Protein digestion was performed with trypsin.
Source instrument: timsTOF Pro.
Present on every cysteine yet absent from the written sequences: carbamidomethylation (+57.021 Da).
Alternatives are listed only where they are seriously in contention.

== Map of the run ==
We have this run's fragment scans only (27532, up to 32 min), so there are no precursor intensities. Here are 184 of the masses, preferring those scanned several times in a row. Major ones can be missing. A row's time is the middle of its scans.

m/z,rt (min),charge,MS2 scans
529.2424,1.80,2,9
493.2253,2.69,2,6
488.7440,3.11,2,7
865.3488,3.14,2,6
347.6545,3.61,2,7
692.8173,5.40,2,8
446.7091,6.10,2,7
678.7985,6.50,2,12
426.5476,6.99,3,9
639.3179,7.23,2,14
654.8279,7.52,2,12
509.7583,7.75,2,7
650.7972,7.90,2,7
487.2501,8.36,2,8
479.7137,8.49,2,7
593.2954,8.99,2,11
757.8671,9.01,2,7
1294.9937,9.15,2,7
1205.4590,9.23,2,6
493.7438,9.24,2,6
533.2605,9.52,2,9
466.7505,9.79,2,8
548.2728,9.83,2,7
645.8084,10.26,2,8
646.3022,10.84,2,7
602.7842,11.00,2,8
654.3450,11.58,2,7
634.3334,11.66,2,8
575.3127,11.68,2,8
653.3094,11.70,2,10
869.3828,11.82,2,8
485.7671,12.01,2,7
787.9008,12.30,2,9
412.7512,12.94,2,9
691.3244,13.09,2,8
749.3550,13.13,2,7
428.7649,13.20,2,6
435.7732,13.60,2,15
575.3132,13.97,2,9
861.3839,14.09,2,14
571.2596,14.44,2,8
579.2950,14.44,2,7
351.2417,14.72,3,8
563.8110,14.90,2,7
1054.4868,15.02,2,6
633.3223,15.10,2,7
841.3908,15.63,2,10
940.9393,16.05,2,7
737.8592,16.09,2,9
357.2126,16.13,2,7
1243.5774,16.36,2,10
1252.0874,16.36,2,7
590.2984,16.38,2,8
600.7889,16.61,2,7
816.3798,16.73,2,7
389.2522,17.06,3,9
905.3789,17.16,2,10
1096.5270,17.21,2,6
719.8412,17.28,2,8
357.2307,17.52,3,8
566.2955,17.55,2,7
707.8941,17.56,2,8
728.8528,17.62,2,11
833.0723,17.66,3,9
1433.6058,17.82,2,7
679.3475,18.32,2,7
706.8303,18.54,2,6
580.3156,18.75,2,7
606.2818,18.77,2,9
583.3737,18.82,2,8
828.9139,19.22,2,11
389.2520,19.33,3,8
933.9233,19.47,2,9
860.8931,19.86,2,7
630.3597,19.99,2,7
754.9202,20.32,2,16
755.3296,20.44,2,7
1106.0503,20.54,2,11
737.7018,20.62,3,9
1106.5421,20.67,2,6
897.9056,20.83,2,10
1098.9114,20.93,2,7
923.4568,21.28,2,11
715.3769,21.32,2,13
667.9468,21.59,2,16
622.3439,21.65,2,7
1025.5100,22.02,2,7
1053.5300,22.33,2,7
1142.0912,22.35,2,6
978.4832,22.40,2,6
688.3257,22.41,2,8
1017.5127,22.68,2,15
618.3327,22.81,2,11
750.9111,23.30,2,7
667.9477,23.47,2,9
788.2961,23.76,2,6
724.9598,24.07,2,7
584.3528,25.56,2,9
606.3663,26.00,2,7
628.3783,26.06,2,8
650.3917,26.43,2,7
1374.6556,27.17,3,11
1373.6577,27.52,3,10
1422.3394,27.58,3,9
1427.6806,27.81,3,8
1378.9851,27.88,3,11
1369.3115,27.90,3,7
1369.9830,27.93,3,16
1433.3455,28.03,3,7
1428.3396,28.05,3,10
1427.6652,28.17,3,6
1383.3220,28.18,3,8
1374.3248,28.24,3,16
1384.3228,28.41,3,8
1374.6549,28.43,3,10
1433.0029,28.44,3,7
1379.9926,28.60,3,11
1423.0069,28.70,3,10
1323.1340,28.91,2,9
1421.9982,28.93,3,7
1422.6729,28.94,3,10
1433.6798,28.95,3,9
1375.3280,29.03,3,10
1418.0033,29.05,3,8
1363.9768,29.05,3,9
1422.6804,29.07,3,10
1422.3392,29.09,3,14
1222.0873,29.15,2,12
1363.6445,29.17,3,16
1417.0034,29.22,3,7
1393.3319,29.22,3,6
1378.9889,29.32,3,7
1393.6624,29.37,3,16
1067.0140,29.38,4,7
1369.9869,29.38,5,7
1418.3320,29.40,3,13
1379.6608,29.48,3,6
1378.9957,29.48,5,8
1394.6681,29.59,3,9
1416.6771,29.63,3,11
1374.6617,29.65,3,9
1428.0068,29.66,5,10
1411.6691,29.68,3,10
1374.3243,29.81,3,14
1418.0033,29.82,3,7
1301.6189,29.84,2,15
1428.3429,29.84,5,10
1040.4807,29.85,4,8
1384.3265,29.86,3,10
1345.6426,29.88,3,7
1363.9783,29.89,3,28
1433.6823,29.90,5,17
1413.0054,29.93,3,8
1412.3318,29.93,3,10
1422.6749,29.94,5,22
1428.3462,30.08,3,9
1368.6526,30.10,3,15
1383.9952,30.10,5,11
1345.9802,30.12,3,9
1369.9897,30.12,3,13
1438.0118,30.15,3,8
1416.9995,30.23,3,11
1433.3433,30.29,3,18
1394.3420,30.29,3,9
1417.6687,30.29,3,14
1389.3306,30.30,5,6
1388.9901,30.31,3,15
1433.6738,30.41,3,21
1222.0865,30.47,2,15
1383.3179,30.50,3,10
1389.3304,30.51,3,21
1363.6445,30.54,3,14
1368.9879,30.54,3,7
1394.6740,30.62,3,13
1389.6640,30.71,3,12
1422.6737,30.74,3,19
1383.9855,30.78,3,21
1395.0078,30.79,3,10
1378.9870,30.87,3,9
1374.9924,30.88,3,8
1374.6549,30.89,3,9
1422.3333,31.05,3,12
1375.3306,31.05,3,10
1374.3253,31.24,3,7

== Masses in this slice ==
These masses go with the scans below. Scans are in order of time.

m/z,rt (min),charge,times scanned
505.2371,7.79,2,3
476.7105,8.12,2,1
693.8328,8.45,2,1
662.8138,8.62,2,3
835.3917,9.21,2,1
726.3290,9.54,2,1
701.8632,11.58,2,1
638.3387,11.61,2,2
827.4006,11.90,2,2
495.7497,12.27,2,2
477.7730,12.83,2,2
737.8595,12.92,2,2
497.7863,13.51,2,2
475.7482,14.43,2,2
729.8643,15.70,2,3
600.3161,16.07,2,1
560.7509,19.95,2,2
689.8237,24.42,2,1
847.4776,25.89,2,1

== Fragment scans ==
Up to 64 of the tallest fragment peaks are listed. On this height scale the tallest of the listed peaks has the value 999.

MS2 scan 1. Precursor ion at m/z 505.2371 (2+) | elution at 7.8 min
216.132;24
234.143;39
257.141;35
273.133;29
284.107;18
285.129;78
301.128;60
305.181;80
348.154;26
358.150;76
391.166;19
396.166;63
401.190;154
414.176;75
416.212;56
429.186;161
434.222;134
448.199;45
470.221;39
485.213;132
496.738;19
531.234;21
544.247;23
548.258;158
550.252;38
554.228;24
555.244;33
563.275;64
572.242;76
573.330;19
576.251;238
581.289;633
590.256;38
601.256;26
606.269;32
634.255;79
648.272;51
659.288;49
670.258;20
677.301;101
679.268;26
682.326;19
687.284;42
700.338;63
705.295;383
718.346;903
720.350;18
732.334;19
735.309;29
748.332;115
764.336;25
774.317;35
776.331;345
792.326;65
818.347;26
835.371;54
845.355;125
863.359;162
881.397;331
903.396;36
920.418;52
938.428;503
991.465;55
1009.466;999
Peak labels: [(216.132, "y2-18"), (234.143, "y2"), (273.133, "internal-YH-28"), (301.128, "internal-YH"), (305.181, "y3"), (348.154, "internal-FEA"), (358.150, "internal-GYH"), (396.166, "internal-HFE-18"), (401.190, "a4"), (414.176, "internal-HFE"), (416.212, "y4-18"), (429.186, "b4"), (434.222, "y4"), (485.213, "internal-HFEA"), (548.258, "a5"), (563.275, "y5-18"), (576.251, "b5"), (581.289, "y5"), (677.301, "a6"), (687.284, "b6-18"), (700.338, "y6-18"), (705.295, "b6"), (718.346, "y6"), (748.332, "a7"), (776.331, "b7"), (835.371, "a8"), (845.355, "b8-18"), (863.359, "b8"), (920.418, "y8-18"), (938.428, "y8"), (1009.466, "precursor")]
Best match: AGYHFEASK, 0.99

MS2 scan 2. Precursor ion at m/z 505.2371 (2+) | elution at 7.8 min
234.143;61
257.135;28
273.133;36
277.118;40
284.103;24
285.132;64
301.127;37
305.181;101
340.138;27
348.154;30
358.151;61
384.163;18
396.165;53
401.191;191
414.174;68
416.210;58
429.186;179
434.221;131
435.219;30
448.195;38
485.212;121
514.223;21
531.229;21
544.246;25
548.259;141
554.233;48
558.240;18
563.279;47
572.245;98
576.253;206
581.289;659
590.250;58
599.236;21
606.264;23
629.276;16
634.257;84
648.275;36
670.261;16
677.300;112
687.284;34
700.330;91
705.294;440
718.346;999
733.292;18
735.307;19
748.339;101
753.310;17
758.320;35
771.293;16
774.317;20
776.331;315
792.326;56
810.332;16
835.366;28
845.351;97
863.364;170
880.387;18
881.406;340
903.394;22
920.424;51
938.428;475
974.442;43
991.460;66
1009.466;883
Same precursor as scan 1 and at about the same time. Recurring here: scan 1's b7, b8, y2, y3, y4, y5, y6 and y8.
Peak labels: [(234.143, "y2"), (273.133, "internal-YH-28"), (277.118, "internal-FE"), (285.132, "internal-HF"), (301.127, "internal-YH"), (305.181, "y3"), (348.154, "internal-FEA"), (358.151, "internal-GYH"), (396.165, "internal-HFE-18"), (401.191, "a4"), (414.174, "internal-HFE"), (416.210, "y4-18"), (429.186, "b4"), (434.221, "y4"), (448.195, "internal-YHF"), (485.212, "internal-HFEA"), (548.259, "a5"), (558.240, "b5-18"), (563.279, "y5-18"), (576.253, "b5"), (581.289, "y5"), (677.300, "a6"), (687.284, "b6-18"), (700.330, "y6-18"), (705.294, "b6"), (718.346, "y6"), (748.339, "a7"), (758.320, "b7-18"), (776.331, "b7"), (835.366, "a8"), (845.351, "b8-18"), (863.364, "b8"), (881.406, "y7"), (920.424, "y8-18"), (938.428, "y8"), (1009.466, "precursor")]
Best match: AGYHFEASK, 0.99

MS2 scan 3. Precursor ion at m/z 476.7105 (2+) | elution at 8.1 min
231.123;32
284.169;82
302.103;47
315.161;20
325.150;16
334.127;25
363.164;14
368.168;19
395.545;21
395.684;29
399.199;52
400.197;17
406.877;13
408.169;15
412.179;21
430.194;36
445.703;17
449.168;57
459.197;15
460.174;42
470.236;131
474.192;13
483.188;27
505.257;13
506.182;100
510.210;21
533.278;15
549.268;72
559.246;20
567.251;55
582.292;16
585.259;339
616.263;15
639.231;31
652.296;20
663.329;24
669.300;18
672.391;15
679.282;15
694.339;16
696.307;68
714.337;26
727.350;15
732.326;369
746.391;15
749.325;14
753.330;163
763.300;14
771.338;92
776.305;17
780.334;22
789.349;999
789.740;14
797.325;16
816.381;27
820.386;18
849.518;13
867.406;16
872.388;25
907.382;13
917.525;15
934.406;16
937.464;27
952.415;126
Peak labels: [(284.169, "y2"), (399.199, "y3"), (430.194, "internal-DADK"), (449.168, "internal-FDAD"), (470.236, "y4"), (483.188, "b4"), (567.251, "y5-18"), (585.259, "y5"), (732.326, "y6"), (771.338, "y7-18"), (780.334, "b7-17"), (789.349, "y7"), (952.415, "precursor")]
Best match: YGFDADKH, 0.99

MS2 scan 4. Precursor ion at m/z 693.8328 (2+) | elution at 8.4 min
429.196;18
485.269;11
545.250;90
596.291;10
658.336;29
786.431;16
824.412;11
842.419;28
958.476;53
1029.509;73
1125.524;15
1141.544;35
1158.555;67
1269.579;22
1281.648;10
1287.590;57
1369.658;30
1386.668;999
Peak labels: [(429.196, "b4"), (545.250, "y5"), (658.336, "y6"), (786.431, "y7"), (824.412, "b8-18"), (842.419, "b8"), (958.476, "y9"), (1029.509, "y10"), (1125.524, "b11"), (1141.544, "y11-17"), (1158.555, "y11"), (1269.579, "y12-18"), (1287.590, "y12"), (1386.668, "precursor")]
Best match: VEEAGDKLPADDK, 0.99

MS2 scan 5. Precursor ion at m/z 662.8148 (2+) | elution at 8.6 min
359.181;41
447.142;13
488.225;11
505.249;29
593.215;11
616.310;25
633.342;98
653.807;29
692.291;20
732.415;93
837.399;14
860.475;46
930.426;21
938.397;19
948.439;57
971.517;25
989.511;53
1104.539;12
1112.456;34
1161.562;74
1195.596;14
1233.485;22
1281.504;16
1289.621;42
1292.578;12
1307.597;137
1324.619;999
Peak labels: none made
Best match: unidentified

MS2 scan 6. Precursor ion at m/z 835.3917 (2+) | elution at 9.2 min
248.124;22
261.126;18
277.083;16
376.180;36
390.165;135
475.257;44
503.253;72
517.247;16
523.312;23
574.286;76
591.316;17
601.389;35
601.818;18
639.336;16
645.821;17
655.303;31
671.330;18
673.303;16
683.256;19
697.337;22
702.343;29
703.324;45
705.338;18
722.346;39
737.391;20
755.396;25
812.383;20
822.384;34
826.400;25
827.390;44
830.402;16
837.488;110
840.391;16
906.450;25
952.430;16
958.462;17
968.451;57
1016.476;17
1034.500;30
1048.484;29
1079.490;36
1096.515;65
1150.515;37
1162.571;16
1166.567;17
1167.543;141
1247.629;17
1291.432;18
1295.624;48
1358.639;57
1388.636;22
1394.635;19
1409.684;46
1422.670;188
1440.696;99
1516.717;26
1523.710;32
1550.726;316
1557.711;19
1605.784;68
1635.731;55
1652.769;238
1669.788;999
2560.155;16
Peak labels: [(248.124, "y2"), (261.126, "b2"), (376.180, "y3"), (390.165, "b3"), (475.257, "a4"), (503.253, "b4"), (574.286, "b5"), (702.343, "b6"), (703.324, "b12-17^2"), (705.338, "y12^2"), (812.383, "b7-18"), (822.384, "y7-18"), (826.400, "precursor-18^2"), (830.402, "b7"), (840.391, "y7"), (958.462, "b8"), (968.451, "y8"), (1079.490, "y9-17"), (1096.515, "y9"), (1150.515, "y10-17"), (1166.567, "b10"), (1167.543, "y10"), (1409.684, "y12"), (1422.670, "b12"), (1550.726, "b13"), (1669.788, "precursor")]
Best match: LM[+15.9949]EIAQQQHAQQQT, 0.99

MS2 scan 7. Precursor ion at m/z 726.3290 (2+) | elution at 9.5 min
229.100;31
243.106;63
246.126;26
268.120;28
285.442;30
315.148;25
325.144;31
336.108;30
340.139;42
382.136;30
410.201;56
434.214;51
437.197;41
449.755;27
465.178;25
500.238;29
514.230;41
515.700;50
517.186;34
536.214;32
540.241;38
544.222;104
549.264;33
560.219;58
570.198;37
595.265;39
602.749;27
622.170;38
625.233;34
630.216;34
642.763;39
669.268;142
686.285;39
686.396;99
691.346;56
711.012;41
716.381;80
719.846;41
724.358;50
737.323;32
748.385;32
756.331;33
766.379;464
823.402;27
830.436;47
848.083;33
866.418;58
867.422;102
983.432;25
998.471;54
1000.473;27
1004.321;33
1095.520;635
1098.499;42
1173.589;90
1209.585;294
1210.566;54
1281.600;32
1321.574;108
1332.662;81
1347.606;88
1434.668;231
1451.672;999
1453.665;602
Peak labels: [(243.106, "b3"), (434.214, "y7^2"), (669.268, "b7-17"), (686.285, "b7"), (766.379, "y6"), (867.422, "y7"), (998.471, "y8"), (1095.520, "y9")]
Best match: NGANPMTPEEVHR, 0.90

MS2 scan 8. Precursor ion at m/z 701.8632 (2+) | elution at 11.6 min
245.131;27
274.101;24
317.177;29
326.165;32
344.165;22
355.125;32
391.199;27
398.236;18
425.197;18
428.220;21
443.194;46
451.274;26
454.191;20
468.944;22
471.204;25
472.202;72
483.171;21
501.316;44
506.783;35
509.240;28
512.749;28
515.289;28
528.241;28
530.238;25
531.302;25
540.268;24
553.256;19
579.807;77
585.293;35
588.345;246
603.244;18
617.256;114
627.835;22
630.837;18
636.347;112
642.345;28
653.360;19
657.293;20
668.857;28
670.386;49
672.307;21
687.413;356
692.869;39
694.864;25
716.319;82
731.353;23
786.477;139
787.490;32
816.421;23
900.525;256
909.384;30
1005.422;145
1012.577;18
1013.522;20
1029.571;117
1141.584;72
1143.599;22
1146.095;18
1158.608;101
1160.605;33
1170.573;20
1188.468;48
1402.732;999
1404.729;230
Peak labels: [(245.131, "b2"), (472.202, "internal-EENV"), (501.316, "y4"), (506.783, "y9-17^2"), (515.289, "y9^2"), (579.807, "y10^2"), (588.345, "y5"), (617.256, "b5"), (627.835, "y11-17^2"), (636.347, "y11^2"), (670.386, "y6-17"), (687.413, "y6"), (692.869, "precursor-18^2"), (716.319, "b6"), (786.477, "y7"), (900.525, "y8"), (1029.571, "y9"), (1141.584, "y10-17"), (1158.608, "y10"), (1402.732, "precursor")]
Best match: MLEENVVSTKPR, 0.99

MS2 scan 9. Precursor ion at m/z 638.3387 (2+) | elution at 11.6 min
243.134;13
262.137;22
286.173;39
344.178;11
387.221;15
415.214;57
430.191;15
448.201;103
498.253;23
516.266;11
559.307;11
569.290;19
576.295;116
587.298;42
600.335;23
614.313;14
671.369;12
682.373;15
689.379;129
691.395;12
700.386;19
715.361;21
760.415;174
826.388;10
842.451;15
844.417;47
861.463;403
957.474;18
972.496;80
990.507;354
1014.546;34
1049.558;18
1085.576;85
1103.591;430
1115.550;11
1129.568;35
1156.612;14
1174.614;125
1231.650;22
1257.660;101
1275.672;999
Peak labels: [(243.134, "internal-LE"), (262.137, "y2"), (286.173, "b3"), (344.178, "internal-LET"), (387.221, "a4"), (415.214, "b4"), (430.191, "y4-18"), (448.201, "y4"), (498.253, "b5-18"), (516.266, "b5"), (559.307, "a6"), (569.290, "b6-18"), (576.295, "y5"), (587.298, "b6"), (671.369, "y6-18"), (682.373, "b7-18"), (689.379, "y6"), (700.386, "b7"), (760.415, "y7"), (861.463, "y8"), (972.496, "y9-18"), (990.507, "y9"), (1014.546, "b10"), (1085.576, "y10-18"), (1103.591, "y10"), (1129.568, "b11"), (1156.612, "y11-18"), (1174.614, "y11"), (1275.672, "precursor")]
Best match: TALETALKGEDK, 0.99

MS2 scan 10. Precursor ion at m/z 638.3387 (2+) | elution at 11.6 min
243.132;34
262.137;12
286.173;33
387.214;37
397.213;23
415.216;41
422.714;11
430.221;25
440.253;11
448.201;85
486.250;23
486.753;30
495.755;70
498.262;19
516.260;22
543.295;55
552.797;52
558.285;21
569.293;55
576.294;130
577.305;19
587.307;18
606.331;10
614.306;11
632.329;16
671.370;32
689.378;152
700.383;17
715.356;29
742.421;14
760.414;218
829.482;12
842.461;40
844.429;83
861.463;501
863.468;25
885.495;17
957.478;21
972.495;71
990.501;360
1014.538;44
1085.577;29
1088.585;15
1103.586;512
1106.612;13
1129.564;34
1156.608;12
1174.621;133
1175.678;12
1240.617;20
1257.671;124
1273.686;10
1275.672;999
Same precursor as scan 9 and at about the same time. Shared peaks include scan 9's y4, y5, y6, y7, y8, y9, y10 and y11.
Peak labels: [(243.132, "internal-LE"), (262.137, "y2"), (286.173, "b3"), (415.216, "b4"), (448.201, "y4"), (486.753, "y9-18^2"), (495.755, "y9^2"), (516.260, "b5"), (543.295, "y10-18^2"), (558.285, "y5-18"), (569.293, "b6-18"), (576.294, "y5"), (671.370, "y6-18"), (689.378, "y6"), (700.383, "b7"), (760.414, "y7"), (844.429, "y8-17"), (861.463, "y8"), (885.495, "b9"), (972.495, "y9-18"), (990.501, "y9"), (1014.538, "b10"), (1085.577, "y10-18"), (1103.586, "y10"), (1129.564, "b11"), (1156.608, "y11-18"), (1174.621, "y11"), (1275.672, "precursor")]
Best match: TALETALKGEDK, 0.99

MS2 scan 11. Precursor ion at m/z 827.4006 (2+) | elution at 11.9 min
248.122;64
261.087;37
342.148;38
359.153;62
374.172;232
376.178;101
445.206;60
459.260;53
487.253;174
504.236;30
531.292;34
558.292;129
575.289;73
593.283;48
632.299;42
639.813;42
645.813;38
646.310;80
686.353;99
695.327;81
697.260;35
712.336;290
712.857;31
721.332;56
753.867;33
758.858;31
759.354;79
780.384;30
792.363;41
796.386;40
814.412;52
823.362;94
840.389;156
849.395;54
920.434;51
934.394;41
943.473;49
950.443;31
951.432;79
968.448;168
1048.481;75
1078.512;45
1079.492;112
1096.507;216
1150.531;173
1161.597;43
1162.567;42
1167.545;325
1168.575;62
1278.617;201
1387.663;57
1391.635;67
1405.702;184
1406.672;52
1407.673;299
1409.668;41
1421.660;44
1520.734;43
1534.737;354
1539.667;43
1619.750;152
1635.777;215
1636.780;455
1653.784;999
Against scan 6, this peptide measures about 15.98 Da lighter. The peaks in common include scan 6's y2, y3, y7, y8, y9, y10 and y12. Shifted by that mass: that scan's b5 to 558.292, b6 to 686.353, b7 to 814.412, b12 to 1406.672, b13 to 1534.737.
Peak labels: [(248.122, "y2"), (261.087, "internal-ME"), (359.153, "y3-17"), (374.172, "b3"), (376.178, "y3"), (445.206, "internal-MEIA"), (459.260, "a4"), (487.253, "b4"), (504.236, "y4"), (558.292, "b5"), (632.299, "y11-17^2"), (639.813, "b11^2"), (686.353, "b6"), (695.327, "b12-17^2"), (712.336, "y6"), (758.858, "b13-18^2"), (759.354, "b13-17^2"), (796.386, "b7-18"), (814.412, "b7"), (823.362, "y7-17"), (840.389, "y7"), (950.443, "y8-18"), (951.432, "y8-17"), (968.448, "y8"), (1079.492, "y9-17"), (1096.507, "y9"), (1150.531, "y10-17"), (1167.545, "y10"), (1278.617, "b11"), (1406.672, "b12"), (1409.668, "y12"), (1534.737, "b13"), (1653.784, "precursor")]
Best match: LMEIAQQQHAQQQT, 0.99

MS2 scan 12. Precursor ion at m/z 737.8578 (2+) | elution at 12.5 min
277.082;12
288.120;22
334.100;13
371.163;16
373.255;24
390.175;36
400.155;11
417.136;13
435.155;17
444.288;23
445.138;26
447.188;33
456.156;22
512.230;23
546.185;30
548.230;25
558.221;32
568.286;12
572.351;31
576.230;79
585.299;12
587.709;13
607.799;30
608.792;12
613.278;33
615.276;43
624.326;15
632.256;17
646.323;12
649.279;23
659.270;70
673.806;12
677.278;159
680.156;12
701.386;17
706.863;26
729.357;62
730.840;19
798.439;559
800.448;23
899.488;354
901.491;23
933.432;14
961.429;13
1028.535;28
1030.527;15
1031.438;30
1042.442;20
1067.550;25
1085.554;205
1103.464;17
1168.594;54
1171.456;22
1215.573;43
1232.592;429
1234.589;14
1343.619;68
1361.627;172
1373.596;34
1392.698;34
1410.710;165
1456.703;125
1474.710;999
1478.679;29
Peak labels: [(277.082, "internal-EM[+15.9949]"), (288.120, "internal-GET"), (373.255, "y3"), (390.175, "b3"), (435.155, "internal-M[+15.9949]GET"), (444.288, "y4"), (447.188, "b4"), (512.230, "b5-64"), (558.221, "b5-18"), (572.351, "y5"), (576.230, "b5"), (607.799, "y11-18^2"), (613.278, "b6-64"), (649.279, "a6"), (659.270, "b6-18"), (677.278, "b6"), (701.386, "y6"), (729.357, "precursor-17^2"), (798.439, "y7"), (899.488, "y8"), (1028.535, "y9"), (1031.438, "b9"), (1067.550, "y10-18"), (1085.554, "y10"), (1168.594, "y11-64"), (1215.573, "y11-17"), (1232.592, "y11"), (1343.619, "y12-18"), (1361.627, "y12"), (1474.710, "precursor")]
Best match: IEM[+15.9949]GETPEQAVVR, 0.99

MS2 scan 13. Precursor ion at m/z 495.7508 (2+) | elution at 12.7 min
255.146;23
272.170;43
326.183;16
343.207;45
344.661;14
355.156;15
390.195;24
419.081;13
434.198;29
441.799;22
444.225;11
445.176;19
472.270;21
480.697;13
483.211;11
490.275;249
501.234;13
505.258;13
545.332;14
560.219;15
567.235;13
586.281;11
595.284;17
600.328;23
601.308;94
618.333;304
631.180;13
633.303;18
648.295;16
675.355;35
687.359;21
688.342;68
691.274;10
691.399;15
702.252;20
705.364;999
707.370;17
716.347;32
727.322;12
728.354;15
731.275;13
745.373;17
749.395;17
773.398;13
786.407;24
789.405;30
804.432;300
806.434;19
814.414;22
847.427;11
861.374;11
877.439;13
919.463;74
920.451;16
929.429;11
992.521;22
Peak labels: [(255.146, "y2-17"), (272.170, "y2"), (326.183, "y3-17"), (343.207, "y3"), (355.156, "b4-18"), (434.198, "internal-SQFA"), (444.225, "internal-QFAP"), (490.275, "y4"), (601.308, "y5-17"), (618.333, "y5"), (648.295, "b6"), (687.359, "y6-18"), (688.342, "y6-17"), (705.364, "y6")]
Best match: GDISQFAPR, 0.99

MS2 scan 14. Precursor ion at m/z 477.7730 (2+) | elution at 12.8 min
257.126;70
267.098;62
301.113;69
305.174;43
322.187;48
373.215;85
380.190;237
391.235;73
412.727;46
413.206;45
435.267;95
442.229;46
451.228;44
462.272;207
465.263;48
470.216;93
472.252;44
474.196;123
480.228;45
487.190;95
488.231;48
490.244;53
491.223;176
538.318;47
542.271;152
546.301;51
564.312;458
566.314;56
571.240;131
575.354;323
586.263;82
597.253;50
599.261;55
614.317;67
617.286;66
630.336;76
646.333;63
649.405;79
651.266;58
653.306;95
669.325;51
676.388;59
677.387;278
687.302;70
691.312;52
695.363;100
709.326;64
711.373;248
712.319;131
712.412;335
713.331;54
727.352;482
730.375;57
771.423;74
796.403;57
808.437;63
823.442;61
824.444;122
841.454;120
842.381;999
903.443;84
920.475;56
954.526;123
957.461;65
Peak labels: [(322.187, "internal-HLA"), (380.190, "b3"), (391.235, "y3"), (435.267, "internal-HLAL"), (451.228, "internal-EHLA"), (462.272, "y4"), (546.301, "b5-18"), (564.312, "b5"), (575.354, "y5"), (677.387, "b6"), (712.412, "y6"), (808.437, "b7"), (823.442, "y7-18"), (841.454, "y7")]
Best match: IEHLALMK, 0.99

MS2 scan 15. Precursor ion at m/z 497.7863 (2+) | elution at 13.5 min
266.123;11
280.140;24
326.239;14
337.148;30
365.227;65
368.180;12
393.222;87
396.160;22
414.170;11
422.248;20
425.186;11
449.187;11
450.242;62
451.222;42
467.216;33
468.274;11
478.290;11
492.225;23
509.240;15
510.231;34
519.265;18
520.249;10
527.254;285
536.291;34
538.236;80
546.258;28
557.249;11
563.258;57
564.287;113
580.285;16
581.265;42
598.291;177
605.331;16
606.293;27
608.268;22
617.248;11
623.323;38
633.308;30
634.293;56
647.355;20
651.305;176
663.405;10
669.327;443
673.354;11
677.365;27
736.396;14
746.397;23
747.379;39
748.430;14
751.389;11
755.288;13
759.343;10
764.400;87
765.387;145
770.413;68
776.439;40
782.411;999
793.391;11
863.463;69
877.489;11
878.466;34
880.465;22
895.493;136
Peak labels: [(266.123, "internal-AHG"), (280.140, "internal-AAH"), (326.239, "b3"), (393.222, "internal-IAAH"), (396.160, "internal-HGNS"), (509.240, "y5-18"), (510.231, "y5-17"), (527.254, "y5"), (580.285, "y6-18"), (581.265, "y6-17"), (598.291, "y6"), (669.327, "y7"), (764.400, "y8-18"), (765.387, "y8-17"), (776.439, "b8"), (782.411, "y8"), (863.463, "b9"), (877.489, "y9-18"), (878.466, "y9-17"), (895.493, "y9")]
Best match: VIIAAHGNSL, 0.95

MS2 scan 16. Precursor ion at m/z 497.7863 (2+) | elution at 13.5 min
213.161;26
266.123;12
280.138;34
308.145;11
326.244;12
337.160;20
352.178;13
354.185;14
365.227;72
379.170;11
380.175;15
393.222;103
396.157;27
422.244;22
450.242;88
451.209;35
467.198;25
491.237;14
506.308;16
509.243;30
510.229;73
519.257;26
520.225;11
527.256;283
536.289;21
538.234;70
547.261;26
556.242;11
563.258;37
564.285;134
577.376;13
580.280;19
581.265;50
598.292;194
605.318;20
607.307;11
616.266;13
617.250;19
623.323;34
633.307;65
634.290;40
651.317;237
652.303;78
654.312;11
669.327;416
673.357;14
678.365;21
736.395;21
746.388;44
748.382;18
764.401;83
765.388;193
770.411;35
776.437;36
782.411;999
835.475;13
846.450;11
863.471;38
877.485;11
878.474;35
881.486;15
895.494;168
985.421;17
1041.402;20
The same precursor as scan 15 and at about the same time. The peaks in common include scan 15's b3, b8, b9, y5, y6, y7, y8 and y9.
Peak labels: [(213.161, "b2"), (266.123, "internal-AHG"), (280.138, "internal-AAH"), (326.244, "b3"), (337.160, "internal-AAHG"), (393.222, "internal-IAAH"), (509.243, "y5-18"), (510.229, "y5-17"), (527.256, "y5"), (580.280, "y6-18"), (581.265, "y6-17"), (598.292, "y6"), (651.317, "y7-18"), (652.303, "y7-17"), (669.327, "y7"), (764.401, "y8-18"), (765.388, "y8-17"), (776.437, "b8"), (782.411, "y8"), (835.475, "a9"), (846.450, "b9-17"), (863.471, "b9"), (877.485, "y9-18"), (878.474, "y9-17"), (895.494, "y9")]
Best match: VIIAAHGNSL, 0.95

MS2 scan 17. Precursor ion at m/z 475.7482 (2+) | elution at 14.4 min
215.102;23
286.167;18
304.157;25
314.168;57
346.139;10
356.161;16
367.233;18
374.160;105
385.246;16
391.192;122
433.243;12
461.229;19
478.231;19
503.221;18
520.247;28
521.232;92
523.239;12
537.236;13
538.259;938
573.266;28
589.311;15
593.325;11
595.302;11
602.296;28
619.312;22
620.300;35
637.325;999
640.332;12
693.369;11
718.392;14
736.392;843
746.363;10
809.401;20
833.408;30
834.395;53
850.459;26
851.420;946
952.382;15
Peak labels: [(215.102, "b2"), (304.157, "y2"), (314.168, "b3"), (374.160, "y3-17"), (391.192, "y3"), (433.243, "internal-VVFS"), (520.247, "y4-18"), (521.232, "y4-17"), (538.259, "y4"), (619.312, "y5-18"), (620.300, "y5-17"), (637.325, "y5"), (718.392, "y6-18"), (736.392, "y6"), (833.408, "y7-18"), (834.395, "y7-17"), (851.420, "y7")]
Best match: VDVVFSER, 0.99

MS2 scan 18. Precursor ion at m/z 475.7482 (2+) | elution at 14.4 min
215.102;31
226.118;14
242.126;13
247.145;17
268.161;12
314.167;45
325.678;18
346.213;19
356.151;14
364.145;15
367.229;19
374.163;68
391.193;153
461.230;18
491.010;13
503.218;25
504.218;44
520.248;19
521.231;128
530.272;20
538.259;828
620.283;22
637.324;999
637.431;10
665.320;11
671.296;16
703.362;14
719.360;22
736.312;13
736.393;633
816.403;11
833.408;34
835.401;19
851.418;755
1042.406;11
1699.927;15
The same precursor as scan 17 and at about the same time. Recurring here: scan 17's b2, b3, y3, y4, y5, y6 and y7.
Peak labels: [(215.102, "b2"), (314.167, "b3"), (364.145, "internal-FSE"), (374.163, "y3-17"), (391.193, "y3"), (520.248, "y4-18"), (521.231, "y4-17"), (538.259, "y4"), (637.324, "y5"), (719.360, "y6-17"), (736.393, "y6"), (833.408, "y7-18"), (851.418, "y7")]
Best match: VDVVFSER, 0.99

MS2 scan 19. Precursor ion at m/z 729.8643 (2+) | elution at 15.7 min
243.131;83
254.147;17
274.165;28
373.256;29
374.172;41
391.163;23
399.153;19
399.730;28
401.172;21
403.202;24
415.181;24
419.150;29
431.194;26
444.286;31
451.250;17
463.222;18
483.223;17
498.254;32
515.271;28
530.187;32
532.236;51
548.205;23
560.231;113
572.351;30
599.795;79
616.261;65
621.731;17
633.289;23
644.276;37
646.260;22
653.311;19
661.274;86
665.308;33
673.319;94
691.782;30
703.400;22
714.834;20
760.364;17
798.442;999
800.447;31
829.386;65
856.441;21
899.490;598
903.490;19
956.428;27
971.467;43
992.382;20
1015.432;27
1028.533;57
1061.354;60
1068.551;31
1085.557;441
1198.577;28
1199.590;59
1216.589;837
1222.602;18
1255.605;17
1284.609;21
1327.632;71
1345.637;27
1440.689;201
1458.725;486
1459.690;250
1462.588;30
Compared with scan 12, this peptide measures about 15.99 Da lighter. The peaks in common include that scan's y3, y4, y5, y7, y8, y9 and y10. Moved by the same mass: scan 12's b4 to 431.194, b5 to 560.231, b9 to 1015.432, y11 to 1216.589, y12 to 1345.637.
Peak labels: [(243.131, "b2"), (373.256, "y3"), (374.172, "b3"), (399.730, "y7^2"), (403.202, "a4"), (431.194, "b4"), (444.286, "y4"), (560.231, "b5"), (572.351, "y5"), (599.795, "y11-18^2"), (633.289, "a6"), (661.274, "b6"), (673.319, "y12^2"), (798.442, "y7"), (899.490, "y8"), (1015.432, "b9"), (1028.533, "y9"), (1085.557, "y10"), (1198.577, "y11-18"), (1216.589, "y11"), (1284.609, "b12"), (1327.632, "y12-18"), (1345.637, "y12"), (1458.725, "precursor")]
Best match: IEMGETPEQAVVR, 0.99

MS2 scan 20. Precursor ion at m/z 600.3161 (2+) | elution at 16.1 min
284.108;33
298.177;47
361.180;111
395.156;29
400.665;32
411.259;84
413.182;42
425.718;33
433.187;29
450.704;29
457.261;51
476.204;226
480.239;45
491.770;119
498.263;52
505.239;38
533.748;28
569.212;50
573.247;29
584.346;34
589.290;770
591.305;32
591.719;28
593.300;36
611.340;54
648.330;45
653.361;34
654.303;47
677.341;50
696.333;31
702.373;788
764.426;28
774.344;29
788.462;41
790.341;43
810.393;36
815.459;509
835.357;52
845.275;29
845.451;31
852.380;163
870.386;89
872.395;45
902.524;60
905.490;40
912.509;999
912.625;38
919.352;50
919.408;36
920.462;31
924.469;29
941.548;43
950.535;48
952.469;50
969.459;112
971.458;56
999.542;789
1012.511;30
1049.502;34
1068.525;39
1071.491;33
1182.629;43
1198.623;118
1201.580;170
Peak labels: [(361.180, "y3"), (411.259, "internal-SPLI"), (476.204, "y4"), (480.239, "b5-18"), (589.290, "y5"), (591.305, "precursor-18^2"), (611.340, "b6"), (702.373, "y6"), (815.459, "y7"), (912.509, "y8"), (999.542, "y9")]
Best match: AESPLIIDEGR, 0.99

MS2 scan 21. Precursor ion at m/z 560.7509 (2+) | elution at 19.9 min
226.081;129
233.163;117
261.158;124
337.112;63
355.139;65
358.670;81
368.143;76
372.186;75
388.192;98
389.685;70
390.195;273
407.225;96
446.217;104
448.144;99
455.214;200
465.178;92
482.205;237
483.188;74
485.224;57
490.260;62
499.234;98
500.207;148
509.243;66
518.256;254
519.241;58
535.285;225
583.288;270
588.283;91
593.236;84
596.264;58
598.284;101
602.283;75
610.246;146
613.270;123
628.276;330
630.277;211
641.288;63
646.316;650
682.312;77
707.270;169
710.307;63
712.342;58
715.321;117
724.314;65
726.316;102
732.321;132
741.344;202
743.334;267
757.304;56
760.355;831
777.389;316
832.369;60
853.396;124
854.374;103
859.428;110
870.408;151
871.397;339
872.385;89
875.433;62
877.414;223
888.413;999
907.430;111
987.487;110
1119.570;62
Peak labels: [(226.081, "b2-18"), (446.217, "y5"), (485.224, "b9-18^2"), (583.288, "y6"), (712.342, "y7-18"), (732.321, "b6"), (859.428, "y8-18"), (870.408, "b8-18"), (871.397, "b8-17"), (877.414, "y8"), (888.413, "b8"), (987.487, "b9")]
Best match: DQFFHGVGVD, 0.98

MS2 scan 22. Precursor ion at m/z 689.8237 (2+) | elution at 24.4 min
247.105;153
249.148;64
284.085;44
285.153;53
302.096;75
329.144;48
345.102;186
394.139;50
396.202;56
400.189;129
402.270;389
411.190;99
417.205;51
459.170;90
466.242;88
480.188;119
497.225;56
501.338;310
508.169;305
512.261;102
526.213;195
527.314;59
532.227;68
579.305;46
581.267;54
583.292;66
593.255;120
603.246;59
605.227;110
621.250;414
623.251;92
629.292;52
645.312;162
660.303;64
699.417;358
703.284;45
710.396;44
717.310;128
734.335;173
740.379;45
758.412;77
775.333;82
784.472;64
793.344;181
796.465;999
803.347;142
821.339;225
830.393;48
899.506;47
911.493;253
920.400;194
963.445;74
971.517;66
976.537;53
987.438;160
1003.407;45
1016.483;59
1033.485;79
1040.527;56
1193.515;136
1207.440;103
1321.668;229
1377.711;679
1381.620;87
Peak labels: [(247.105, "y2"), (285.153, "internal-AVN"), (329.144, "y3-17"), (345.102, "b3"), (400.189, "y4-17"), (417.205, "y4"), (508.169, "b4"), (532.227, "y5"), (593.255, "a5"), (603.246, "b5-18"), (621.250, "b5"), (645.312, "y6"), (717.310, "b6-17"), (734.335, "b6"), (740.379, "y7-18"), (758.412, "y7"), (830.393, "b7-17"), (1033.485, "b9")]
Best match: NDDYLILDAVNN, 0.99

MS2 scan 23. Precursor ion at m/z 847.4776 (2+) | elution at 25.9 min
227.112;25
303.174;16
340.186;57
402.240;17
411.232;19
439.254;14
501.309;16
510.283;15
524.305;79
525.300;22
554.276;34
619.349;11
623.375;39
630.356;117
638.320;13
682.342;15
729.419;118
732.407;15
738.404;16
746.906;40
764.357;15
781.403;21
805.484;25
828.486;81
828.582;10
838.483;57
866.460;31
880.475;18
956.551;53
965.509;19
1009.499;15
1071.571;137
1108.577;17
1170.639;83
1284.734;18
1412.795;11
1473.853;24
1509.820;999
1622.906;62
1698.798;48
Peak labels: [(303.174, "y2"), (340.186, "internal-LPE"), (402.240, "y3"), (439.254, "internal-PELV"), (501.309, "y4"), (524.305, "b5"), (554.276, "internal-PELVD"), (623.375, "b6"), (630.356, "y5"), (682.342, "internal-PELVDQ"), (729.419, "y6"), (738.404, "b7"), (746.906, "y13-17^2"), (828.486, "y7"), (838.483, "precursor-18^2"), (866.460, "b8"), (956.551, "y8"), (1071.571, "y9"), (1170.639, "y10"), (1412.795, "y12"), (1509.820, "y13"), (1622.906, "y14")]
Best match: ALPELVDQVVEVVQR, 0.99

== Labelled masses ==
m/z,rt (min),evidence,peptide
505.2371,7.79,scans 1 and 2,AGYHFEASK
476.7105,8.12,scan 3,YGFDADKH
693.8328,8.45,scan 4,VEEAGDKLPADDK
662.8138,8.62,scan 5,unknown
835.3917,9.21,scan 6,LM[+15.9949]EIAQQQHAQQQT
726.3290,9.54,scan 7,NGANPMTPEEVHR
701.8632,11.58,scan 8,MLEENVVSTKPR
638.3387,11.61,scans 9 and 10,TALETALKGEDK
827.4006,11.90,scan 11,LMEIAQQQHAQQQT
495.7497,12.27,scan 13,GDISQFAPR
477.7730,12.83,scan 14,IEHLALMK
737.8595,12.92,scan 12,IEM[+15.9949]GETPEQAVVR
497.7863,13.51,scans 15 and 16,VIIAAHGNSL
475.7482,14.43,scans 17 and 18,VDVVFSER
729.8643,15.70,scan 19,IEMGETPEQAVVR
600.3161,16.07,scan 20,AESPLIIDEGR
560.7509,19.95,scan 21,DQFFHGVGVD
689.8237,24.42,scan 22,NDDYLILDAVNN
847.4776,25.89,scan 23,ALPELVDQVVEVVQR